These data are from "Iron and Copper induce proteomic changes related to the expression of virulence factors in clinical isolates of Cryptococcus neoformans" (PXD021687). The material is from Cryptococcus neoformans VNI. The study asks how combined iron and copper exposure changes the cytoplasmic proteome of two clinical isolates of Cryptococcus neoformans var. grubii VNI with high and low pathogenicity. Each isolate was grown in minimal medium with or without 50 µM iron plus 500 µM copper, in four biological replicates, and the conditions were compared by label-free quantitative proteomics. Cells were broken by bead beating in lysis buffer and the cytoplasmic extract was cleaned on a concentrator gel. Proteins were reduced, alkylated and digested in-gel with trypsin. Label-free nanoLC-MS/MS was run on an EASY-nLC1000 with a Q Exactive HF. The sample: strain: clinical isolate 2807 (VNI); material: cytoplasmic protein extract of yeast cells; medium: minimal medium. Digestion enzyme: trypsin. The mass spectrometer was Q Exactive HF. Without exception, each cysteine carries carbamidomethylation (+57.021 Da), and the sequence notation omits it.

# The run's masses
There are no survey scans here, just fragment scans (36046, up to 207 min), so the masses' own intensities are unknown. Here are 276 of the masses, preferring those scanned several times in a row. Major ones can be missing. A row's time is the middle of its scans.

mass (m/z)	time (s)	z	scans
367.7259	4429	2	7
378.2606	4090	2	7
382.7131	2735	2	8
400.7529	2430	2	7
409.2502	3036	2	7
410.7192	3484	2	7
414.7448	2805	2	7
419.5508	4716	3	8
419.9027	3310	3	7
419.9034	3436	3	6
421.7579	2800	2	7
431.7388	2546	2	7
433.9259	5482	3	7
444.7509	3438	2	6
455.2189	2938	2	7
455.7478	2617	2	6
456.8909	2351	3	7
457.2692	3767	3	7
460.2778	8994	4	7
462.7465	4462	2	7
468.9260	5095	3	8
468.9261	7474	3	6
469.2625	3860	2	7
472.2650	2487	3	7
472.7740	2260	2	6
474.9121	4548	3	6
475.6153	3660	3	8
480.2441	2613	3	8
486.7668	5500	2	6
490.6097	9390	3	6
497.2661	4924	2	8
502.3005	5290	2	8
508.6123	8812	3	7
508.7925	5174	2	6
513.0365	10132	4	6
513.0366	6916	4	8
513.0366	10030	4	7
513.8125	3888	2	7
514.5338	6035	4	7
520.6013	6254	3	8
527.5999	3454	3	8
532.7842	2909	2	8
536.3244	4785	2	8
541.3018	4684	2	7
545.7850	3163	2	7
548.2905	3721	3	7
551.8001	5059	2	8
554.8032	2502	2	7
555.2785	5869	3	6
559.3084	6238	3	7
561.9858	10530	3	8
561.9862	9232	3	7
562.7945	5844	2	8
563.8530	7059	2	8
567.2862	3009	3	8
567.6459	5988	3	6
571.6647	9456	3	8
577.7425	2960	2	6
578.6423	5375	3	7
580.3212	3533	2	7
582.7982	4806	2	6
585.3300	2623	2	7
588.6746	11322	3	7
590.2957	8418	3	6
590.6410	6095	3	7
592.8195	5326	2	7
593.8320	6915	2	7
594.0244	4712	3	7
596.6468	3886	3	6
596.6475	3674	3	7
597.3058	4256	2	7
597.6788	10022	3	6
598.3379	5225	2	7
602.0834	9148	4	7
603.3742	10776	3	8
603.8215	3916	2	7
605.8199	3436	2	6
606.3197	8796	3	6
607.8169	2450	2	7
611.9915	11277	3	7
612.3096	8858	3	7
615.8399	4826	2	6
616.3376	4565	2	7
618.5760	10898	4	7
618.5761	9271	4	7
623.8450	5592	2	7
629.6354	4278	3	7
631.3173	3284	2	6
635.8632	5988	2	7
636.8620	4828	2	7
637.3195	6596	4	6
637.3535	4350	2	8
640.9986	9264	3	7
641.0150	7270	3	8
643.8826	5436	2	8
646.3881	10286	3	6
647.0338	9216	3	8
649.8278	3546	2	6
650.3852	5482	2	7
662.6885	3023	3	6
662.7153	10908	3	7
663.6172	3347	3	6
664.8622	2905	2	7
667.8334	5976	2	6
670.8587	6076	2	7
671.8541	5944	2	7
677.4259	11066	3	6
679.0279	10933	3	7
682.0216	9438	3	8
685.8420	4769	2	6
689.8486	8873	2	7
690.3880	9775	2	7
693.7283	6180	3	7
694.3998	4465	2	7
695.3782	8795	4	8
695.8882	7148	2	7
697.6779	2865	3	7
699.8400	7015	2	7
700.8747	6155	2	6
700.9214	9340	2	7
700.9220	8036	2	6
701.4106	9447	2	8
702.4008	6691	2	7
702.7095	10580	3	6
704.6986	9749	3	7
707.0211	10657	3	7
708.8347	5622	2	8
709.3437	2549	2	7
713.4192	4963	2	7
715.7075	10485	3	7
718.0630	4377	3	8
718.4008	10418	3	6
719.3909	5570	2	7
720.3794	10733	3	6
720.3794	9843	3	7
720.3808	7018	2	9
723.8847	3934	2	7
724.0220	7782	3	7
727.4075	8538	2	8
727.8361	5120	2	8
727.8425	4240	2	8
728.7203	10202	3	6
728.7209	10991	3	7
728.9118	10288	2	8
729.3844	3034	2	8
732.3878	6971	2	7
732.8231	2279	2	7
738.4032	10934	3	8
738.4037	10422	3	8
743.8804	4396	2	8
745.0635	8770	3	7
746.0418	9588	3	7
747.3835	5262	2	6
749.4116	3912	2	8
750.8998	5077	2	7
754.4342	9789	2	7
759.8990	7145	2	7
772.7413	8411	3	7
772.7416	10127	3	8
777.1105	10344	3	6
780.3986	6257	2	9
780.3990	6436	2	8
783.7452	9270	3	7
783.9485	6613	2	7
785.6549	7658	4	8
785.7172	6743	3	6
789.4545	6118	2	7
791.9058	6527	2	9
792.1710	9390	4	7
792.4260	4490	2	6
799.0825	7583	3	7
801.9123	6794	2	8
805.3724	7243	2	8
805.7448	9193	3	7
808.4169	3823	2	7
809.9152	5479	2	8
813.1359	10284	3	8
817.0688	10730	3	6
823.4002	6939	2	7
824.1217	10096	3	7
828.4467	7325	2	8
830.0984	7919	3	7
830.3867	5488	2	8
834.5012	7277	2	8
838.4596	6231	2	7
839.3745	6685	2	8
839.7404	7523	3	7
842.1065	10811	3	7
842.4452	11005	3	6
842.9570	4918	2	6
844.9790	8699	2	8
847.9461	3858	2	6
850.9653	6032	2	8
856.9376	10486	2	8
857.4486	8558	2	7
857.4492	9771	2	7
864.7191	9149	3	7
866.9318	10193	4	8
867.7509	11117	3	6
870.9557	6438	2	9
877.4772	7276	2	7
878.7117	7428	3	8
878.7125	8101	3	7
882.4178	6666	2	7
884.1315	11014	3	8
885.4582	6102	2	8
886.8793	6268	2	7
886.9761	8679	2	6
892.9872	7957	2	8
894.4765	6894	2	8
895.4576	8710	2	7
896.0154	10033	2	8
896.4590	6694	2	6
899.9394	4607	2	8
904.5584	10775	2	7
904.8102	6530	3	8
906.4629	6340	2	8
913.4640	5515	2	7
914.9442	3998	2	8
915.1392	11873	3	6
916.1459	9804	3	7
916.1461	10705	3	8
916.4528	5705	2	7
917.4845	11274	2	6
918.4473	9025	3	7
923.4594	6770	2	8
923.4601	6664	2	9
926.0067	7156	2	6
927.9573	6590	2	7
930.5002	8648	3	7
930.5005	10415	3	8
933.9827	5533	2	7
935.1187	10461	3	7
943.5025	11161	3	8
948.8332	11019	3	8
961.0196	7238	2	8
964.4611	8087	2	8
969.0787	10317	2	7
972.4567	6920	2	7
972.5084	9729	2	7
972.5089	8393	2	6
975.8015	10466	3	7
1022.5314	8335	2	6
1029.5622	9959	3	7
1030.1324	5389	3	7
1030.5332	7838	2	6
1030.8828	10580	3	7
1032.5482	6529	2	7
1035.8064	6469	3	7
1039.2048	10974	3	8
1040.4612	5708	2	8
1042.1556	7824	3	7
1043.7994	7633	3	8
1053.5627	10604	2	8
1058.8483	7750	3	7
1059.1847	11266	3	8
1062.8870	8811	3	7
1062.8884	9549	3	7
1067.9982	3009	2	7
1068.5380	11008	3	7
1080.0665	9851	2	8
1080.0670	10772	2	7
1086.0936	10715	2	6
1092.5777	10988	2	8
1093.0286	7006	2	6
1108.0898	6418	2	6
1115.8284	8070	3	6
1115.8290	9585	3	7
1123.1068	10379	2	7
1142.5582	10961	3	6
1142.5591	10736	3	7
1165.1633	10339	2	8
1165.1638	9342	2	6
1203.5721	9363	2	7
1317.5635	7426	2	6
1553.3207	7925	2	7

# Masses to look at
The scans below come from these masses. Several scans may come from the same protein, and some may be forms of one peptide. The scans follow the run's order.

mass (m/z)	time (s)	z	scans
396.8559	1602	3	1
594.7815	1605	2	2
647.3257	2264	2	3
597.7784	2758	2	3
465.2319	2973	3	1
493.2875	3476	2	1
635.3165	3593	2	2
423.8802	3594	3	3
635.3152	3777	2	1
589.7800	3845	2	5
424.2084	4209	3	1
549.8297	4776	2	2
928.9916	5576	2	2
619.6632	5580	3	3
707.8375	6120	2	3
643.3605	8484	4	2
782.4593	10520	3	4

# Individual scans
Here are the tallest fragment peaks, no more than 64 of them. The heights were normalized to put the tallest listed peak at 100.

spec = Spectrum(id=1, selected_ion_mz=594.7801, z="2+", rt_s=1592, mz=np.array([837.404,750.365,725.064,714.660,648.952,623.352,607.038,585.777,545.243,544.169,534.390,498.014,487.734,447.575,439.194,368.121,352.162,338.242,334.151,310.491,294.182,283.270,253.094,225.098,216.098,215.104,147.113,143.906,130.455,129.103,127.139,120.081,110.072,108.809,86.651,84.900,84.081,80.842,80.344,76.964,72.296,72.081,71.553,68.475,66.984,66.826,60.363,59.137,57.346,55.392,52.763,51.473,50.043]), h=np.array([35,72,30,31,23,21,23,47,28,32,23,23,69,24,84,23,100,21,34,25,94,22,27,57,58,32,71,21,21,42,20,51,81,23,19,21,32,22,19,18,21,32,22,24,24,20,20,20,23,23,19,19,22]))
Hits:
#1 VDHSPETEFK, probability 0.99
Protein: 5-methyltetrahydropteroyltriglutamate--homocysteine S-methyltransferase (CNAG_01890, J9VXF1)
Ions assigned: 147.113 y1, 294.182 y2, 750.365 y6, 837.404 y7, 487.734 y8^2, 545.243 y9^2, 215.104 b2, 352.162 b3, 439.194 b4, 129.103 y1-H2O, 334.151 b3-H2O, 585.777 precursor-H2O^2, 225.098 internal HS, 253.094 internal DH, 72.081 immonium V, 84.081 immonium K-NH3, 110.072 immonium H, 120.081 immonium F

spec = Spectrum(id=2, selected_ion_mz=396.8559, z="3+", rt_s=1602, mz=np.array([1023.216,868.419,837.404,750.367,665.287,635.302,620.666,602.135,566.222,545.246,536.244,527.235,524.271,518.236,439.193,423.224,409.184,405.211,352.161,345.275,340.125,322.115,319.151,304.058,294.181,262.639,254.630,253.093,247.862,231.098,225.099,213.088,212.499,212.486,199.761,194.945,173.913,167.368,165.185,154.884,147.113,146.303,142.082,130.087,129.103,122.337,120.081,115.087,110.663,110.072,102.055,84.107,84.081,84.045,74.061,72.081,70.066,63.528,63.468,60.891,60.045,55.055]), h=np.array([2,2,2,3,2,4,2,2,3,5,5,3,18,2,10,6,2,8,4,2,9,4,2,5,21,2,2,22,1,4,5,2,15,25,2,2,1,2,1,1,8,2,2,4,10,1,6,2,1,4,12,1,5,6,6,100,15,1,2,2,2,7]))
Same neutral mass as scan 1, at another charge and at about the same time. Recurring here: scan 1's b3, b4, y1, y2, y6, y7 and y9^2.
Hits:
#1 VDHSPETEFK, probability 0.99
Protein: 5-methyltetrahydropteroyltriglutamate--homocysteine S-methyltransferase (CNAG_01890, J9VXF1)
Ions assigned: 147.113 y1, 74.061 y1^2, 294.181 y2, 423.224 y3, 524.271 y4, 262.639 y4^2, 750.367 y6, 837.404 y7, 545.246 y9^2, 352.161 b3, 439.193 b4, 536.244 b5, 665.287 b6, 129.103 y1-H2O, 130.087 y1-NH3, 405.211 y3-H2O, 635.302 y5-H2O, 518.236 b5-H2O, 213.088 internal ET-H2O, 225.099 internal HS, 231.098 internal ET, 253.093 internal DH, 322.115 internal DHS-H2O, 340.125 internal DHS, 60.045 immonium S, 70.066 immonium P, 72.081 immonium V, 84.045 immonium E-H2O, 84.081 immonium K-NH3, 102.055 immonium E, 110.072 immonium H, 120.081 immonium F

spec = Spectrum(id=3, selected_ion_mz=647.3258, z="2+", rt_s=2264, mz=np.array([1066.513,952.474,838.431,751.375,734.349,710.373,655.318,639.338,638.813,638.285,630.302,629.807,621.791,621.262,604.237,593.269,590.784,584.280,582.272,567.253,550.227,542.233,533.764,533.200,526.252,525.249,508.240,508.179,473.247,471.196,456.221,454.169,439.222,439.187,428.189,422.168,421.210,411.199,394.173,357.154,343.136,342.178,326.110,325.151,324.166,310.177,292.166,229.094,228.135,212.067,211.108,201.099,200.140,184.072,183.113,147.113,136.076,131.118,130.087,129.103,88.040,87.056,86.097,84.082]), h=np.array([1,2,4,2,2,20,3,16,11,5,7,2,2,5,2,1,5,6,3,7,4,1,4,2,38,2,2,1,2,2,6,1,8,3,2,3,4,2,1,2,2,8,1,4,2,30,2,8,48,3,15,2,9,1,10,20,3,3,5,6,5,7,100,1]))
Hits:
#1 LNNNQALSEYK, probability 0.99
Protein: 5-methyltetrahydropteroyltriglutamate--homocysteine S-methyltransferase (CNAG_01890, J9VXF1)
Ions assigned: 147.113 y1, 310.177 y2, 439.222 y3, 526.252 y4, 639.338 y5, 710.373 y6, 838.431 y7, 952.474 y8, 1066.513 y9, 533.764 y9^2, 590.784 y10^2, 228.135 b2, 342.178 b3, 456.221 b4, 584.280 b5, 655.318 b6, 129.103 y1-H2O, 130.087 y1-NH3, 292.166 y2-H2O, 421.210 y3-H2O, 508.240 y4-H2O, 525.249 y9-NH3^2, 582.272 y10-NH3^2, 211.108 b2-NH3, 324.166 b3-H2O, 325.151 b3-NH3, 567.253 b5-NH3, 638.285 b6-NH3, 751.375 b7-NH3, 200.140 a2, 638.813 precursor-NH3^2, 201.099 internal NN-CO, 229.094 internal NN, 343.136 internal NNN, 357.154 internal NNQ, 428.189 internal NNQA, 471.196 internal NNNQ, 84.082 immonium K-NH3, 86.097 immonium L/I, 87.056 immonium N, 136.076 immonium Y

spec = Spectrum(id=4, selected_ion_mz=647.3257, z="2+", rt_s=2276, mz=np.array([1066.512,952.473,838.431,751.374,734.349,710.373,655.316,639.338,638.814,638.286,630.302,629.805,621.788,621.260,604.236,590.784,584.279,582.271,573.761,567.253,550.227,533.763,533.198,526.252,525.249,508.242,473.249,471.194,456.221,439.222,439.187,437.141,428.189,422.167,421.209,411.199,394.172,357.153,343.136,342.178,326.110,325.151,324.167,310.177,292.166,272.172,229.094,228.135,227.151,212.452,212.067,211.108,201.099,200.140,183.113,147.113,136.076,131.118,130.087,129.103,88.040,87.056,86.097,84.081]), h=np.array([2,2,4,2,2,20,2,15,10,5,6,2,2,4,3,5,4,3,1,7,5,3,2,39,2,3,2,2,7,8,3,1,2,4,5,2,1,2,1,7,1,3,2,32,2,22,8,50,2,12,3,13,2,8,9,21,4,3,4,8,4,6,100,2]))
The same precursor as scan 3 and at about the same time. Shared peaks include scan 3's y4, y5, y6, y7, y8, y9, y9^2 and y10^2.
Hits:
#1 LNNNQALSEYK, probability 0.99
Protein: 5-methyltetrahydropteroyltriglutamate--homocysteine S-methyltransferase (CNAG_01890, J9VXF1)
Ions assigned: 147.113 y1, 310.177 y2, 439.222 y3, 526.252 y4, 639.338 y5, 710.373 y6, 838.431 y7, 952.473 y8, 1066.512 y9, 533.763 y9^2, 590.784 y10^2, 228.135 b2, 342.178 b3, 456.221 b4, 584.279 b5, 655.316 b6, 129.103 y1-H2O, 130.087 y1-NH3, 292.166 y2-H2O, 421.209 y3-H2O, 508.242 y4-H2O, 525.249 y9-NH3^2, 582.271 y10-NH3^2, 211.108 b2-NH3, 324.167 b3-H2O, 325.151 b3-NH3, 567.253 b5-NH3, 638.286 b6-NH3, 751.374 b7-NH3, 200.140 a2, 638.814 precursor-NH3^2, 201.099 internal NN-CO, 229.094 internal NN, 343.136 internal NNN, 357.153 internal NNQ, 428.189 internal NNQA, 471.194 internal NNNQ, 84.081 immonium K-NH3, 86.097 immonium L/I, 87.056 immonium N, 136.076 immonium Y

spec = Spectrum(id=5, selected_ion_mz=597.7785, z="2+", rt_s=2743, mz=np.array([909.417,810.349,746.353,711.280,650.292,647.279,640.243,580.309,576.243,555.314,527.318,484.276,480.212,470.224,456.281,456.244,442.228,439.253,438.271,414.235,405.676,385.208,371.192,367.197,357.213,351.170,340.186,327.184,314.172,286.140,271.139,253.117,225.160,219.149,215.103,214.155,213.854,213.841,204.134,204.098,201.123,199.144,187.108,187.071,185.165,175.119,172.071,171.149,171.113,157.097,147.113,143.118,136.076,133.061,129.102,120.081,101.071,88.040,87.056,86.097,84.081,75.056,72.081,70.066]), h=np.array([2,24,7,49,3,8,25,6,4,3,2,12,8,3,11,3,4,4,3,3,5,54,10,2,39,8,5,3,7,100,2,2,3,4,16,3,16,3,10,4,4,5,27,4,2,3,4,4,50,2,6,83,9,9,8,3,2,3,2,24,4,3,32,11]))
Hits:
#1 GIDVVACEM[+15.9949]GK, probability 0.99
Protein: 5-methyltetrahydropteroyltriglutamate--homocysteine S-methyltransferase (CNAG_01890, J9VXF1)
Ions assigned: 147.113 y1, 204.134 y2, 351.170 y3, 480.212 y4, 640.243 y5, 711.280 y6, 810.349 y7, 405.676 y7^2, 909.417 y8, 171.113 b2, 286.140 b3, 385.208 b4, 484.276 b5, 555.314 b6, 129.102 y1-H2O, 187.108 y2-NH3, 576.243 y5-CH4SO, 647.279 y6-CH4SO, 746.353 y7-CH4SO, 367.197 b4-H2O, 143.118 a2, 357.213 a4, 456.281 a5, 527.318 a6, 171.149 internal VV-CO, 199.144 internal VV, 215.103 internal DV, 314.172 internal DVV, 72.081 immonium V, 84.081 immonium K-NH3, 86.097 immonium L/I, 88.040 immonium D

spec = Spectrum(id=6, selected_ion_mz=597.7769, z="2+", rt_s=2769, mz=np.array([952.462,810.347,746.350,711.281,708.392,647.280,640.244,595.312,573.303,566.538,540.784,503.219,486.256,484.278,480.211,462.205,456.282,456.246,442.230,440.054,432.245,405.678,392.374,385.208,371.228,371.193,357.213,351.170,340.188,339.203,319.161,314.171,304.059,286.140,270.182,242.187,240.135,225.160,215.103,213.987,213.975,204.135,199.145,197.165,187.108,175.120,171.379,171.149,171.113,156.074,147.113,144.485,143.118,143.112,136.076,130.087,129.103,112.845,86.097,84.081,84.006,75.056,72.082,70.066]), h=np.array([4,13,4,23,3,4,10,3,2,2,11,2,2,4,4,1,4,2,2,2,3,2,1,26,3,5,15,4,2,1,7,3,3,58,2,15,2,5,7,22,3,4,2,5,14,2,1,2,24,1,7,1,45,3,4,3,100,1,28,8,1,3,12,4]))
The same precursor as scan 5 and at about the same time. The peaks in common include scan 5's y1, y2, y3, y4, y5, y6, y7 and y7^2.
Hits:
#1 GIDVVACEM[+15.9949]GK, probability 0.99
Protein: 5-methyltetrahydropteroyltriglutamate--homocysteine S-methyltransferase (CNAG_01890, J9VXF1)
Ions assigned: 147.113 y1, 204.135 y2, 351.170 y3, 480.211 y4, 640.244 y5, 711.281 y6, 810.347 y7, 405.678 y7^2, 171.113 b2, 286.140 b3, 385.208 b4, 484.278 b5, 129.103 y1-H2O, 130.087 y1-NH3, 187.108 y2-NH3, 462.205 y4-H2O, 647.280 y6-CH4SO, 746.350 y7-CH4SO, 143.118 a2, 357.213 a4, 456.282 a5, 171.149 internal VV-CO, 199.145 internal VV, 215.103 internal DV, 270.182 internal VVA, 314.171 internal DVV, 72.082 immonium V, 84.081 immonium K-NH3, 86.097 immonium L/I
Likely interfering peptide: IKEDLYLGDK, 2+, precursor 597.32. Ions: 242.187 b2, 319.161 y3, 371.228 b3, 432.245 y4, 486.256 b4, 595.312 y5, 708.392 y6, 952.462 y8

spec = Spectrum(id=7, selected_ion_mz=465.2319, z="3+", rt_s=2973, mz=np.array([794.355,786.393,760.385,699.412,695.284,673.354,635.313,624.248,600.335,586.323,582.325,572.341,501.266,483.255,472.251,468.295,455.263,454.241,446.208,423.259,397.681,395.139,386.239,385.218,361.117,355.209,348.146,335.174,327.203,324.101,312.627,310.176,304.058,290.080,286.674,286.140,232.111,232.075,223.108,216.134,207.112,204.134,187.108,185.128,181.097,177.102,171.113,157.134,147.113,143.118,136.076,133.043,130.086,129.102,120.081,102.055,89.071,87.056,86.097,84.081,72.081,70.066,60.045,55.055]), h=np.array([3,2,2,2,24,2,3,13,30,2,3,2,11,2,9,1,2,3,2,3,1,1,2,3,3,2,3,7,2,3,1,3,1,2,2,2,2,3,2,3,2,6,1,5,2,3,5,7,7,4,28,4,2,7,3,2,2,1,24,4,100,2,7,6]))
Hits:
#1 SKGIDVVACEMGK, probability 0.99
Protein: 5-methyltetrahydropteroyltriglutamate--homocysteine S-methyltransferase (CNAG_01890, J9VXF1)
Ions assigned: 147.113 y1, 204.134 y2, 335.174 y3, 624.248 y5, 312.627 y5^2, 695.284 y6, 348.146 y6^2, 794.355 y7, 397.681 y7^2, 216.134 b2, 386.239 b4, 501.266 b5, 600.335 b6, 129.102 y1-H2O, 130.086 y1-NH3, 187.108 y2-NH3, 446.208 y4-H2O, 483.255 b5-H2O, 582.325 b6-H2O, 60.045 a1, 572.341 a6, 143.118 internal GI-CO, 171.113 internal GI, 232.075 internal AC, 286.140 internal GID, 290.080 internal CE, 361.117 internal ACE, 72.081 immonium V, 84.081 immonium K-NH3, 86.097 immonium L/I, 102.055 immonium E, 133.043 immonium C(cam)

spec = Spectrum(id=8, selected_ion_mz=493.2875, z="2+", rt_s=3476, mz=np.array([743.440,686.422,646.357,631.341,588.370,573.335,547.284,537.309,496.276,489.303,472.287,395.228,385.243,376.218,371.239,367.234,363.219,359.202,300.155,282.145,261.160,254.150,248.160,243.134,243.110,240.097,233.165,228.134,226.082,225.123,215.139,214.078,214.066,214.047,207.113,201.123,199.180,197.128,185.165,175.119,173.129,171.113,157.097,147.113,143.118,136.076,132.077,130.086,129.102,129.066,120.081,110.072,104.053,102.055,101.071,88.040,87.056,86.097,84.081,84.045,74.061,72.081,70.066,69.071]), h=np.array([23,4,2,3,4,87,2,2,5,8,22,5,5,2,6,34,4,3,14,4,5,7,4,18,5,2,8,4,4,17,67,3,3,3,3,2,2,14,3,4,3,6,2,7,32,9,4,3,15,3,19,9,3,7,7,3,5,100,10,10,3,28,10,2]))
Hits:
#1 ELGITTRPV, probability 0.99
Protein: 5-methyltetrahydropteroyltriglutamate--homocysteine S-methyltransferase (CNAG_01890, J9VXF1)
Ions assigned: 215.139 y2, 371.239 y3, 472.287 y4, 573.335 y5, 686.422 y6, 743.440 y7, 243.134 b2, 300.155 b3, 197.128 y2-H2O, 228.134 y4-NH3^2, 363.219 y7-H2O^2, 225.123 b2-H2O, 282.145 b3-H2O, 395.228 b4-H2O, 496.276 b5-H2O, 102.055 a1, 143.118 internal LG-CO, 171.113 internal LG, 359.202 internal TTR, 385.243 internal LGIT, 70.066 immonium P, 72.081 immonium V, 74.061 immonium T, 84.045 immonium E-H2O, 86.097 immonium L/I

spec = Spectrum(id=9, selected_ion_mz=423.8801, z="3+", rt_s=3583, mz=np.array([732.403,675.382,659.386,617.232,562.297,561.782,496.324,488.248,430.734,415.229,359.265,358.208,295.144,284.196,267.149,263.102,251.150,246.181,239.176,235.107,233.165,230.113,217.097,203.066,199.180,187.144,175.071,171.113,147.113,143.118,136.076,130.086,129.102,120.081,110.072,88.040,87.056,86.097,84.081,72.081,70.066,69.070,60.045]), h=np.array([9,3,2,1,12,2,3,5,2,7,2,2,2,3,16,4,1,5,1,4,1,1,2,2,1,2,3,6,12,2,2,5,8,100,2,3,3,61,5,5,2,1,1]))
Hits:
#1 FFDSNYHIVK, probability 0.99
Protein: 5-methyltetrahydropteroyltriglutamate--homocysteine S-methyltransferase (CNAG_01890, J9VXF1)
Ions assigned: 147.113 y1, 246.181 y2, 359.265 y3, 496.324 y4, 659.386 y5, 430.734 y7^2, 488.248 y8^2, 561.782 y9^2, 295.144 b2, 129.102 y1-H2O, 130.086 y1-NH3, 267.149 a2, 175.071 internal DS-CO, 203.066 internal DS, 235.107 internal FD-CO, 251.150 internal HI, 263.102 internal FD, 60.045 immonium S, 72.081 immonium V, 84.081 immonium K-NH3, 86.097 immonium L/I, 87.056 immonium N, 88.040 immonium D, 110.072 immonium H, 120.081 immonium F, 136.076 immonium Y
Likely interfering peptide: IGIFGPNK, 2+, precursor 423.25. Ions: 171.113 b2, 284.196 b3, 358.208 y3, 415.229 y4, 562.297 y5, 675.382 y6, 732.403 y7

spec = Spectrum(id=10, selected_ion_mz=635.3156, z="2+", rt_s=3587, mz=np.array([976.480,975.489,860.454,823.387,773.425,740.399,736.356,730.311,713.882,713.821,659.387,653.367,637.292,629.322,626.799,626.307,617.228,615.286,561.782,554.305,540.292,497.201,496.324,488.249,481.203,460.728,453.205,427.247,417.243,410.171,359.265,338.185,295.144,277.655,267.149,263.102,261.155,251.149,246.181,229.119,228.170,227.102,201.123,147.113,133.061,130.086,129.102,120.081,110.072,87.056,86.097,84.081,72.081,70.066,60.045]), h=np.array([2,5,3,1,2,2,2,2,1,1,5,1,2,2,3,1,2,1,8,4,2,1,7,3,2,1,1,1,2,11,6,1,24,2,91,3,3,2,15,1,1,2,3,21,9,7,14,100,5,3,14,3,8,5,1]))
Same neutral mass as scan 9, at another charge and at about the same time. Shared peaks include that scan's b2, y1, y2, y3, y4, y5, y8^2 and y9^2.
Hits:
#1 FFDSNYHIVK, probability 0.99
Protein: 5-methyltetrahydropteroyltriglutamate--homocysteine S-methyltransferase (CNAG_01890, J9VXF1)
Ions assigned: 147.113 y1, 246.181 y2, 359.265 y3, 496.324 y4, 659.387 y5, 773.425 y6, 860.454 y7, 975.489 y8, 488.249 y8^2, 561.782 y9^2, 295.144 b2, 410.171 b3, 497.201 b4, 129.102 y1-H2O, 130.086 y1-NH3, 228.170 y2-H2O, 267.149 a2, 626.307 precursor-H2O^2, 626.799 precursor-NH3^2, 251.149 internal HI, 263.102 internal FD, 60.045 immonium S, 72.081 immonium V, 84.081 immonium K-NH3, 86.097 immonium L/I, 87.056 immonium N, 110.072 immonium H, 120.081 immonium F

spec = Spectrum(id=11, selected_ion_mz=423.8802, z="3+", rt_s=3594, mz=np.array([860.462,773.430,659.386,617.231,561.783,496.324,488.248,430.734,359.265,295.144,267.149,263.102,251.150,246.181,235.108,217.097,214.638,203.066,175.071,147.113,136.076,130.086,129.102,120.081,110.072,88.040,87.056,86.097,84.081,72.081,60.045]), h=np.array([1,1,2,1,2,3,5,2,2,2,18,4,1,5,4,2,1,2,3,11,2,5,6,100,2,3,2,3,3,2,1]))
Same precursor as scan 9 and at about the same time. Recurring here: scan 9's y1, y2, y3, y4, y5, y7^2, y8^2 and y9^2.
Hits:
#1 FFDSNYHIVK, probability 0.99
Protein: 5-methyltetrahydropteroyltriglutamate--homocysteine S-methyltransferase (CNAG_01890, J9VXF1)
Ions assigned: 147.113 y1, 246.181 y2, 359.265 y3, 496.324 y4, 659.386 y5, 773.430 y6, 860.462 y7, 430.734 y7^2, 488.248 y8^2, 561.783 y9^2, 295.144 b2, 129.102 y1-H2O, 130.086 y1-NH3, 267.149 a2, 175.071 internal DS-CO, 203.066 internal DS, 235.108 internal FD-CO, 251.150 internal HI, 263.102 internal FD, 60.045 immonium S, 72.081 immonium V, 84.081 immonium K-NH3, 86.097 immonium L/I, 87.056 immonium N, 88.040 immonium D, 110.072 immonium H, 120.081 immonium F, 136.076 immonium Y

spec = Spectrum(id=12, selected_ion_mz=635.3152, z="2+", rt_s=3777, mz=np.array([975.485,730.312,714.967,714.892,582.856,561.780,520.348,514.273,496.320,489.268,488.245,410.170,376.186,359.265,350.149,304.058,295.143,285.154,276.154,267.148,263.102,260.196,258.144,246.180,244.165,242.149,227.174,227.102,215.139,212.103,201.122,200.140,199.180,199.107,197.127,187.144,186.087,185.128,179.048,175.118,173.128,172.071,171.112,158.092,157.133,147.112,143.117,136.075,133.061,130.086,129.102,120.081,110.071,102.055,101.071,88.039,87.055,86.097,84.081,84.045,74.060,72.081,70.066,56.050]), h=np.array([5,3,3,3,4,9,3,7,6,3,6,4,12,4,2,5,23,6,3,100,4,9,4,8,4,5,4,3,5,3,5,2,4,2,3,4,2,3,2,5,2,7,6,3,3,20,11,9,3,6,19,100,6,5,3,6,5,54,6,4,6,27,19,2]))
The same precursor as scan 10, but 3 min later. Recurring here: that scan's b3, y1, y2, y3, y4, y8, y8^2 and y9^2.
Hits:
#1 FFDSNYHIVK, probability 0.99
Protein: 5-methyltetrahydropteroyltriglutamate--homocysteine S-methyltransferase (CNAG_01890, J9VXF1)
Ions assigned: 147.112 y1, 246.180 y2, 359.265 y3, 496.320 y4, 975.485 y8, 488.245 y8^2, 561.780 y9^2, 295.143 b2, 410.170 b3, 129.102 y1-H2O, 130.086 y1-NH3, 267.148 a2, 263.102 internal FD, 72.081 immonium V, 84.081 immonium K-NH3, 86.097 immonium L/I, 87.055 immonium N, 88.039 immonium D, 110.071 immonium H, 120.081 immonium F, 136.075 immonium Y

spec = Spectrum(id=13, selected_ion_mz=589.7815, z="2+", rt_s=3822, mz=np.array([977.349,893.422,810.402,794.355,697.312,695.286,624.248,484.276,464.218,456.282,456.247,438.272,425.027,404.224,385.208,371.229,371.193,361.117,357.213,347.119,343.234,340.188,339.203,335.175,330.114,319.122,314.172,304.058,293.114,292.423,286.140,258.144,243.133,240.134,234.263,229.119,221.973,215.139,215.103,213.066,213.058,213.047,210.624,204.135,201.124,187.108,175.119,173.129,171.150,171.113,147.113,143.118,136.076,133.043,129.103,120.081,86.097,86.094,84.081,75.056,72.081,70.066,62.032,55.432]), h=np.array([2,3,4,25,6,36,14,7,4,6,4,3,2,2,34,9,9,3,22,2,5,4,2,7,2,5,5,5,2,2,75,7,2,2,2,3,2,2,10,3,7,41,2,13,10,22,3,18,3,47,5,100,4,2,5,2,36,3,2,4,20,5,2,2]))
Against scan 6, this peptide measures about 15.99 Da lighter. Shared peaks include scan 6's b2, b3, b4, b5, y1 and y2. Moved by the same mass: that scan's y3 to 335.175, y4 to 464.218, y5 to 624.248, y6 to 695.286, y7 to 794.355.
Hits:
#1 GIDVVACEMGK, probability 0.99
Protein: 5-methyltetrahydropteroyltriglutamate--homocysteine S-methyltransferase (CNAG_01890, J9VXF1)
Ions assigned: 147.113 y1, 204.135 y2, 335.175 y3, 464.218 y4, 624.248 y5, 695.286 y6, 794.355 y7, 893.422 y8, 171.113 b2, 286.140 b3, 385.208 b4, 484.276 b5, 129.103 y1-H2O, 187.108 y2-NH3, 143.118 a2, 258.144 a3, 357.213 a4, 456.282 a5, 201.124 internal ID-CO, 215.103 internal DV, 229.119 internal ID, 314.172 internal DVV, 361.117 internal ACE, 72.081 immonium V, 84.081 immonium K-NH3, 86.097 immonium L/I, 133.043 immonium C(cam)

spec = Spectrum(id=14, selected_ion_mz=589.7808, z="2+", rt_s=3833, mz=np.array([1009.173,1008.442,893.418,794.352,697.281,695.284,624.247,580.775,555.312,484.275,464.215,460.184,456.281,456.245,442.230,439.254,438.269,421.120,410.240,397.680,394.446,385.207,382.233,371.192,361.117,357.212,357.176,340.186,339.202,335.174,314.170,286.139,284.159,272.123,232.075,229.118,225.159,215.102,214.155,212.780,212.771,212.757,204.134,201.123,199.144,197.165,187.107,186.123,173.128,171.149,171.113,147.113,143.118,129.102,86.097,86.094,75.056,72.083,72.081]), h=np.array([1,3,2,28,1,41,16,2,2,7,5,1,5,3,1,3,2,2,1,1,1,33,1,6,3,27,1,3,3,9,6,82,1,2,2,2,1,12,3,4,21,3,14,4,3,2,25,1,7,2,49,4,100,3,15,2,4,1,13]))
Same precursor as scan 13 and at about the same time. Recurring here: that scan's y1, y2, y3, y4, y5, y6, y7 and y8.
Hits:
#1 GIDVVACEMGK, probability 0.99
Protein: 5-methyltetrahydropteroyltriglutamate--homocysteine S-methyltransferase (CNAG_01890, J9VXF1)
Ions assigned: 147.113 y1, 204.134 y2, 335.174 y3, 464.215 y4, 624.247 y5, 695.284 y6, 794.352 y7, 397.680 y7^2, 893.418 y8, 1008.442 y9, 171.113 b2, 286.139 b3, 385.207 b4, 484.275 b5, 555.312 b6, 129.102 y1-H2O, 186.123 y2-H2O, 187.107 y2-NH3, 143.118 a2, 357.212 a4, 456.281 a5, 580.775 precursor-H2O^2, 171.149 internal VV-CO, 199.144 internal VV, 201.123 internal ID-CO, 215.102 internal DV, 229.118 internal ID, 232.075 internal AC, 314.170 internal DVV, 361.117 internal ACE, 421.120 internal CEM, 460.184 internal VACE, 72.081 immonium V, 86.097 immonium L/I

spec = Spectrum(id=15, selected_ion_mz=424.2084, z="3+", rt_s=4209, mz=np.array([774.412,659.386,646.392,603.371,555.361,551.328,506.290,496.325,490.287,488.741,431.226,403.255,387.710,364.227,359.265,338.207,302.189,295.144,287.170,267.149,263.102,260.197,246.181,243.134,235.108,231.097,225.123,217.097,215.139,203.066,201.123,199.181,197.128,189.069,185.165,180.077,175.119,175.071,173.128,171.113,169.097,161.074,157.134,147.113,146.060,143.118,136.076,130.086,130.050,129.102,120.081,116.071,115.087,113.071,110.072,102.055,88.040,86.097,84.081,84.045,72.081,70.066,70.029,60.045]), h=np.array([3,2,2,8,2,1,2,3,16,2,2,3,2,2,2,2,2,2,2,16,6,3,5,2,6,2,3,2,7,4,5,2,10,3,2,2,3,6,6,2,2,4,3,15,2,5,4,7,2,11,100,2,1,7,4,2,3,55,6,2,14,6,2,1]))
Against scan 11, this peptide measures about 0.98 Da heavier. The peaks in common include that scan's b2, y1, y2, y3, y4 and y5. Shifted by that mass, divided by the ion's charge: that scan's y6 to 774.412, y7^2 to 431.226, y8^2 to 488.741.
Hits:
#1 FFDSN[+0.9840]YHIVK, probability 0.98
Protein: 5-methyltetrahydropteroyltriglutamate--homocysteine S-methyltransferase (CNAG_01890, J9VXF1)
Ions assigned: 147.113 y1, 246.181 y2, 359.265 y3, 496.325 y4, 659.386 y5, 774.412 y6, 387.710 y6^2, 431.226 y7^2, 488.741 y8^2, 295.144 b2, 129.102 y1-H2O, 130.086 y1-NH3, 267.149 a2, 175.071 internal DS-CO, 203.066 internal DS, 235.108 internal FD-CO, 263.102 internal FD, 60.045 immonium S, 72.081 immonium V, 84.081 immonium K-NH3, 86.097 immonium L/I, 88.040 immonium D, 110.072 immonium H, 120.081 immonium F, 136.076 immonium Y

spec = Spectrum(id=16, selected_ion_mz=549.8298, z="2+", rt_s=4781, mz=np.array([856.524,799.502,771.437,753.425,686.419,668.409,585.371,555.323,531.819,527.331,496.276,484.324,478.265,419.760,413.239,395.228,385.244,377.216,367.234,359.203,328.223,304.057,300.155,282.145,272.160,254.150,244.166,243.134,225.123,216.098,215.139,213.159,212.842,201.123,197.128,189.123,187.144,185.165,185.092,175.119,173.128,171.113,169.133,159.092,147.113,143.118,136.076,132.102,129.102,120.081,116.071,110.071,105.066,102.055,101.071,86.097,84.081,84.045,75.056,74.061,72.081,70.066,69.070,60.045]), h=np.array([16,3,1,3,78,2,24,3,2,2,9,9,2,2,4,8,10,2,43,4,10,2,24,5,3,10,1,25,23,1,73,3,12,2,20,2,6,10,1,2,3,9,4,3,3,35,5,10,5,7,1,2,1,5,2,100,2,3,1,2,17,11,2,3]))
Compared with scan 8, the neutral mass is about 113.08 Da heavier. Shared peaks include scan 8's b2 and b3. Shifted by that mass: scan 8's y2 to 328.223 (y3 here), y3 to 484.324 (y4 here), y4 to 585.371 (y5 here), y5 to 686.419 (y6 here), y6 to 799.502 (y7 here).
Hits:
#1 ELGITTRPVL, probability 0.99
Protein: 5-methyltetrahydropteroyltriglutamate--homocysteine S-methyltransferase (CNAG_01890, J9VXF1)
Ions assigned: 132.102 y1, 328.223 y3, 484.324 y4, 585.371 y5, 686.419 y6, 799.502 y7, 856.524 y8, 243.134 b2, 300.155 b3, 413.239 b4, 771.437 b7, 213.159 y2-H2O, 668.409 y6-H2O, 419.760 y8-H2O^2, 225.123 b2-H2O, 282.145 b3-H2O, 395.228 b4-H2O, 496.276 b5-H2O, 753.425 b7-H2O, 377.216 b7-H2O^2, 102.055 a1, 215.139 a2, 272.160 a3, 385.244 a4, 143.118 internal LG-CO, 169.133 internal PV-CO, 171.113 internal LG, 197.128 internal PV, 359.203 internal TTR, 70.066 immonium P, 72.081 immonium V, 74.061 immonium T, 84.045 immonium E-H2O, 86.097 immonium L/I

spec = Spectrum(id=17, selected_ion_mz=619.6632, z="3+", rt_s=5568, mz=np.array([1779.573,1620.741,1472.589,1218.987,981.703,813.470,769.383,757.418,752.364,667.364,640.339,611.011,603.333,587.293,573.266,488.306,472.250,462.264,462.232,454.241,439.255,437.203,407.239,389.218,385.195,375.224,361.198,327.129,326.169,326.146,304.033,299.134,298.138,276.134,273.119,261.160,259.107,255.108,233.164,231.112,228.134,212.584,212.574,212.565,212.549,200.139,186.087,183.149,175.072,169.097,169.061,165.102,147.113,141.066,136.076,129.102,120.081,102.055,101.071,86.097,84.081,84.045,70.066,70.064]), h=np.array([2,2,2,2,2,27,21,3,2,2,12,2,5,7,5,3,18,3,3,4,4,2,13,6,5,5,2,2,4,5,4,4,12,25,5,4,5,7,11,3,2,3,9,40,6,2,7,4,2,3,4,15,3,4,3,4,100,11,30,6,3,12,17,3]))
Hits:
#1 KANSAPAEFQPLDLLDK, probability 0.99
Protein: 5-methyltetrahydropteroyltriglutamate--homocysteine S-methyltransferase (CNAG_01890, J9VXF1)
Ions assigned: 147.113 y1, 375.224 y3, 488.306 y4, 603.333 y5, 813.470 y7, 407.239 y7^2, 200.139 b2, 472.250 b5, 640.339 b7, 769.383 b8, 385.195 b8^2, 129.102 y1-H2O, 462.264 y8-H2O^2, 454.241 b5-H2O, 169.097 internal AP, 186.087 internal AN, 255.108 internal ANS-H2O, 273.119 internal ANS, 276.134 internal FQ, 298.138 internal PAE, 326.169 internal PLD, 439.255 internal PLDL, 573.266 internal PAEFQ, 667.364 internal PLDLLD, 70.066 immonium P, 84.045 immonium E-H2O, 84.081 immonium K-NH3, 86.097 immonium L/I, 101.071 immonium Q, 102.055 immonium E, 120.081 immonium F

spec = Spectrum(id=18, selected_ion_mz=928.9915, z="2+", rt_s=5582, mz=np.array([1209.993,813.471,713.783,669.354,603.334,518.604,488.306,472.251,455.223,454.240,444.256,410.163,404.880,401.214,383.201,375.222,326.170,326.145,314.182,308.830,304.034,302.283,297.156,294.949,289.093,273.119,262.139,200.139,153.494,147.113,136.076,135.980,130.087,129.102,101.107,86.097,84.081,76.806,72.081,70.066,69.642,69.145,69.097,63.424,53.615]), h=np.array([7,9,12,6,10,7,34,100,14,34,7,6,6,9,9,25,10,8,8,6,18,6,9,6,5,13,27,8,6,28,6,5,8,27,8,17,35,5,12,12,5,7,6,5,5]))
The same neutral mass as scan 17, in a different charge state and at about the same time. Shared peaks include scan 17's b2, b5, y1, y3, y4, y5 and y7.
Hits:
#1 KANSAPAEFQPLDLLDK, probability 0.99
Protein: 5-methyltetrahydropteroyltriglutamate--homocysteine S-methyltransferase (CNAG_01890, J9VXF1)
Ions assigned: 147.113 y1, 262.139 y2, 375.222 y3, 488.306 y4, 603.334 y5, 813.471 y7, 200.139 b2, 314.182 b3, 401.214 b4, 472.251 b5, 129.102 y1-H2O, 130.087 y1-NH3, 297.156 b3-NH3, 383.201 b4-H2O, 454.240 b5-H2O, 455.223 b5-NH3, 101.107 a1, 444.256 a5, 273.119 internal ANS, 326.170 internal PLD, 70.066 immonium P, 84.081 immonium K-NH3, 86.097 immonium L/I

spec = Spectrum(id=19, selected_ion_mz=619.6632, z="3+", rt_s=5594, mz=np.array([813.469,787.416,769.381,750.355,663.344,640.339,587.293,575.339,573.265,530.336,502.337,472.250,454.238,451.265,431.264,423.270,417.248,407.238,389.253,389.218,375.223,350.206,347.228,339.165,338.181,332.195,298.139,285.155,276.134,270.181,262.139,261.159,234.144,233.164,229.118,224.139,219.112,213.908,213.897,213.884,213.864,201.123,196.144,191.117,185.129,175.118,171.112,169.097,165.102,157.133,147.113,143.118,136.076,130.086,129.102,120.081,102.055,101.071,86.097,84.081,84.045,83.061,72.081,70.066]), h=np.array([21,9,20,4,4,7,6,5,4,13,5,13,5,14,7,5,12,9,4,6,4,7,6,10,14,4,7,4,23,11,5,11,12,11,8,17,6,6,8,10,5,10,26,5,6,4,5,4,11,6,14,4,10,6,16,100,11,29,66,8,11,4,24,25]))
Same precursor as scan 17 and at about the same time. Shared peaks include scan 17's b5, b7, b8, y1, y3, y7 and y7^2.
Hits:
#1 KANSAPAEFQPLDLLDK, probability 0.99
Protein: 5-methyltetrahydropteroyltriglutamate--homocysteine S-methyltransferase (CNAG_01890, J9VXF1)
Ions assigned: 147.113 y1, 262.139 y2, 375.223 y3, 813.469 y7, 407.238 y7^2, 472.250 b5, 285.155 b6^2, 640.339 b7, 769.381 b8, 129.102 y1-H2O, 130.086 y1-NH3, 454.238 b5-H2O, 298.139 internal PAE, 573.265 internal PAEFQ, 70.066 immonium P, 84.045 immonium E-H2O, 84.081 immonium K-NH3, 86.097 immonium L/I, 101.071 immonium Q, 102.055 immonium E, 120.081 immonium F

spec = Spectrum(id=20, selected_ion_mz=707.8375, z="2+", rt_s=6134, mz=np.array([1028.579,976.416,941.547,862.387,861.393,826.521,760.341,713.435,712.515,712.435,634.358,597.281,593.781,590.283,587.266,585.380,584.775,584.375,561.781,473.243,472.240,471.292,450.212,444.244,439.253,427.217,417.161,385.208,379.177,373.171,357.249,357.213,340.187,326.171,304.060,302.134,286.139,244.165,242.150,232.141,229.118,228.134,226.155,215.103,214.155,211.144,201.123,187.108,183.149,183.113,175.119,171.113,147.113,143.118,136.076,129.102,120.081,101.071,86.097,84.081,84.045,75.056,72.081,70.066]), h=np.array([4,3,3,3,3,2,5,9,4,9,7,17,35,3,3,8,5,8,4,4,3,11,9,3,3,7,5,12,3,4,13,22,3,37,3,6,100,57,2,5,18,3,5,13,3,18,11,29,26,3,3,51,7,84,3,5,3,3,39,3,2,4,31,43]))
Hits:
#1 LDPLDTYFAM[+15.9949]GR, probability 0.99
Protein: 5-methyltetrahydropteroyltriglutamate--homocysteine S-methyltransferase (CNAG_01890, J9VXF1)
Ions assigned: 175.119 y1, 232.141 y2, 379.177 y3, 450.212 y4, 597.281 y5, 760.341 y6, 861.393 y7, 976.416 y8, 593.781 y10^2, 229.118 b2, 326.171 b3, 439.253 b4, 561.781 y10-CH4SO^2, 584.775 y10-H2O^2, 201.123 a2, 427.217 internal PLDT, 590.283 internal PLDTY, 70.066 immonium P, 86.097 immonium L/I, 120.081 immonium F, 136.076 immonium Y
Likely interfering peptide: GIDVSDIQLNLPK, 2+, precursor 706.39. Ions: 147.113 y1, 171.113 b2, 244.165 y2, 286.139 b3, 357.249 y3, 385.208 b4, 471.292 y4, 472.240 b5, 584.375 y5, 587.266 b6, 712.435 y6

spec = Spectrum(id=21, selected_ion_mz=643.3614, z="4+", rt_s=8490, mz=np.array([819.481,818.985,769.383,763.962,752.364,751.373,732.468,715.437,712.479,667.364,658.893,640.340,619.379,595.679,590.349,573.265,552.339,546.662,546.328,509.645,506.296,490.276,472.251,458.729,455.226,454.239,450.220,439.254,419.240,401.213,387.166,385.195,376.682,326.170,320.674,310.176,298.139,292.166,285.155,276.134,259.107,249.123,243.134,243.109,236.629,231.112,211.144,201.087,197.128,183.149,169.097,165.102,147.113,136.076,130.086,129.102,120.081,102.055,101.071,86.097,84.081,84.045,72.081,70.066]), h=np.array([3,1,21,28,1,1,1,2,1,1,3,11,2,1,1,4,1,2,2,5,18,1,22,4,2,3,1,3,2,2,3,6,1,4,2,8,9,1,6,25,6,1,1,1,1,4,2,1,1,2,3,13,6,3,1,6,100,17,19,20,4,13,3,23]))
Compared with scan 18, the neutral mass is about 713.45 Da heavier. The peaks in common include scan 18's b4, b5 and y1.
Hits:
#1 KANSAPAEFQPLDLLDKLIPVYK, probability 0.99
Protein: 5-methyltetrahydropteroyltriglutamate--homocysteine S-methyltransferase (CNAG_01890, J9VXF1)
Ions assigned: 147.113 y1, 310.176 y2, 506.296 y4, 619.379 y5, 732.468 y6, 658.893 y11^2, 715.437 y12^2, 763.962 y13^2, 509.645 y13^3, 401.213 b4, 472.251 b5, 236.629 b5^2, 285.155 b6^2, 640.340 b7, 320.674 b7^2, 769.383 b8, 385.195 b8^2, 458.729 b9^2, 129.102 y1-H2O, 130.086 y1-NH3, 292.166 y2-H2O, 818.985 y14-H2O^2, 819.481 y14-NH3^2, 454.239 b5-H2O, 455.226 b5-NH3, 751.373 b8-H2O, 376.682 b8-NH3^2, 450.220 b9-NH3^2, 169.097 internal AP, 183.149 internal PL-CO, 197.128 internal PV, 201.087 internal AE, 211.144 internal PL, 276.134 internal FQ, 298.139 internal PAE, 326.170 internal PLD, 439.254 internal PLDL, 552.339 internal PLDLL, 573.265 internal PAEFQ, 667.364 internal PLDLLD, 70.066 immonium P, 72.081 immonium V, 84.045 immonium E-H2O, 84.081 immonium K-NH3, 86.097 immonium L/I, 101.071 immonium Q, 102.055 immonium E, 120.081 immonium F, 136.076 immonium Y

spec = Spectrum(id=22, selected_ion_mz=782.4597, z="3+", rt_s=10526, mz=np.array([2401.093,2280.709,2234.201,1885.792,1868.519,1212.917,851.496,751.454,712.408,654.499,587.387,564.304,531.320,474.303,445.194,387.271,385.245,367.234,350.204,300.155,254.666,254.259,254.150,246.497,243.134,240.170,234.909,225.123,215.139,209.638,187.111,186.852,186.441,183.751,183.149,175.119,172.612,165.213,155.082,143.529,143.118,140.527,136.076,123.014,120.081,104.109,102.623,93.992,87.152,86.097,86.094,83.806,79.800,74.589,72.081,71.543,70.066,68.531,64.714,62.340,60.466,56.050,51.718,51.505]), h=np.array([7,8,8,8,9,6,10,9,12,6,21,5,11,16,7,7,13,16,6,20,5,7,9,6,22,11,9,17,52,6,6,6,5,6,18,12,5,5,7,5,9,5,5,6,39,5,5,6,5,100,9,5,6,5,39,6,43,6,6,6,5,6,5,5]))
Hits:
#1 ELGITTRPVLFGPITYLSLVR, probability 0.90
Protein: 5-methyltetrahydropteroyltriglutamate--homocysteine S-methyltransferase (CNAG_01890, J9VXF1)
Ions assigned: 175.119 y1, 387.271 y3, 474.303 y4, 587.387 y5, 851.496 y7, 531.320 y9^2, 243.134 b2, 300.155 b3, 225.123 b2-H2O, 215.139 a2, 155.082 internal GP, 385.245 internal LGIT, 70.066 immonium P, 72.081 immonium V, 86.097 immonium L/I, 120.081 immonium F, 136.076 immonium Y

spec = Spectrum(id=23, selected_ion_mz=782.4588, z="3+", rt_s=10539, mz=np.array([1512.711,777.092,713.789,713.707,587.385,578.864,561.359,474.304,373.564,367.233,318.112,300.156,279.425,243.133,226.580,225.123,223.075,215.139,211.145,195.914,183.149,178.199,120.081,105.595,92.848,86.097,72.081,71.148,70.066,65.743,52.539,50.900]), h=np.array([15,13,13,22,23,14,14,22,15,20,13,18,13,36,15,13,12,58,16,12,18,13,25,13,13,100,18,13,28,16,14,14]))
The same precursor as scan 22 and at about the same time. Shared peaks include that scan's b2, b3, y4 and y5.
Hits:
#1 ELGITTRPVLFGPITYLSLVR, probability 0.60
Protein: 5-methyltetrahydropteroyltriglutamate--homocysteine S-methyltransferase (CNAG_01890, J9VXF1), if the peptide is right
Ions assigned: 474.304 y4, 587.385 y5, 243.133 b2, 300.156 b3, 225.123 b2-H2O, 215.139 a2, 183.149 internal PI-CO, 211.145 internal PI, 70.066 immonium P, 72.081 immonium V, 86.097 immonium L/I, 120.081 immonium F

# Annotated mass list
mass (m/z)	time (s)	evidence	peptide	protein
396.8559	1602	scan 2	VDHSPETEFK	5-methyltetrahydropteroyltriglutamate--homocysteine S-methyltransferase (J9VXF1)
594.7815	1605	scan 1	VDHSPETEFK	5-methyltetrahydropteroyltriglutamate--homocysteine S-methyltransferase (J9VXF1)
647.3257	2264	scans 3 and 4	LNNNQALSEYK	5-methyltetrahydropteroyltriglutamate--homocysteine S-methyltransferase (J9VXF1)
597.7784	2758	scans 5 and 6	GIDVVACEM[+15.9949]GK	5-methyltetrahydropteroyltriglutamate--homocysteine S-methyltransferase (J9VXF1)
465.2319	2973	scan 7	SKGIDVVACEMGK	5-methyltetrahydropteroyltriglutamate--homocysteine S-methyltransferase (J9VXF1)
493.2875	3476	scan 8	ELGITTRPV	5-methyltetrahydropteroyltriglutamate--homocysteine S-methyltransferase (J9VXF1)
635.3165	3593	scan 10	FFDSNYHIVK	5-methyltetrahydropteroyltriglutamate--homocysteine S-methyltransferase (J9VXF1)
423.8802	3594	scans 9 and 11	FFDSNYHIVK	5-methyltetrahydropteroyltriglutamate--homocysteine S-methyltransferase (J9VXF1)
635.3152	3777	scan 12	FFDSNYHIVK	5-methyltetrahydropteroyltriglutamate--homocysteine S-methyltransferase (J9VXF1)
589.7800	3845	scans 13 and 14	GIDVVACEMGK	5-methyltetrahydropteroyltriglutamate--homocysteine S-methyltransferase (J9VXF1)
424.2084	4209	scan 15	FFDSN[+0.9840]YHIVK	5-methyltetrahydropteroyltriglutamate--homocysteine S-methyltransferase (J9VXF1)
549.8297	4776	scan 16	ELGITTRPVL	5-methyltetrahydropteroyltriglutamate--homocysteine S-methyltransferase (J9VXF1)
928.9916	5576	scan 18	KANSAPAEFQPLDLLDK	5-methyltetrahydropteroyltriglutamate--homocysteine S-methyltransferase (J9VXF1)
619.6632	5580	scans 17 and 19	KANSAPAEFQPLDLLDK	5-methyltetrahydropteroyltriglutamate--homocysteine S-methyltransferase (J9VXF1)
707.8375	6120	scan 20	LDPLDTYFAM[+15.9949]GR	5-methyltetrahydropteroyltriglutamate--homocysteine S-methyltransferase (J9VXF1)
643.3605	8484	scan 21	KANSAPAEFQPLDLLDKLIPVYK	5-methyltetrahydropteroyltriglutamate--homocysteine S-methyltransferase (J9VXF1)
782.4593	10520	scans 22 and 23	ELGITTRPVLFGPITYLSLVR	5-methyltetrahydropteroyltriglutamate--homocysteine S-methyltransferase (J9VXF1)

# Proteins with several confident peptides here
- Scans 1, 2, 3, 4, 5, 6, 7, 8, 9, 10, 11, 12, 13, 14, 15, 16, 17, 18, 19, 20, 21 and 22: 11 peptides of 5-methyltetrahydropteroyltriglutamate--homocysteine S-methyltransferase (CNAG_01890, J9VXF1). These scans cover residues 88-99, 105-148 and 152-195 of its 763 residues. Scan 23 may belong here too.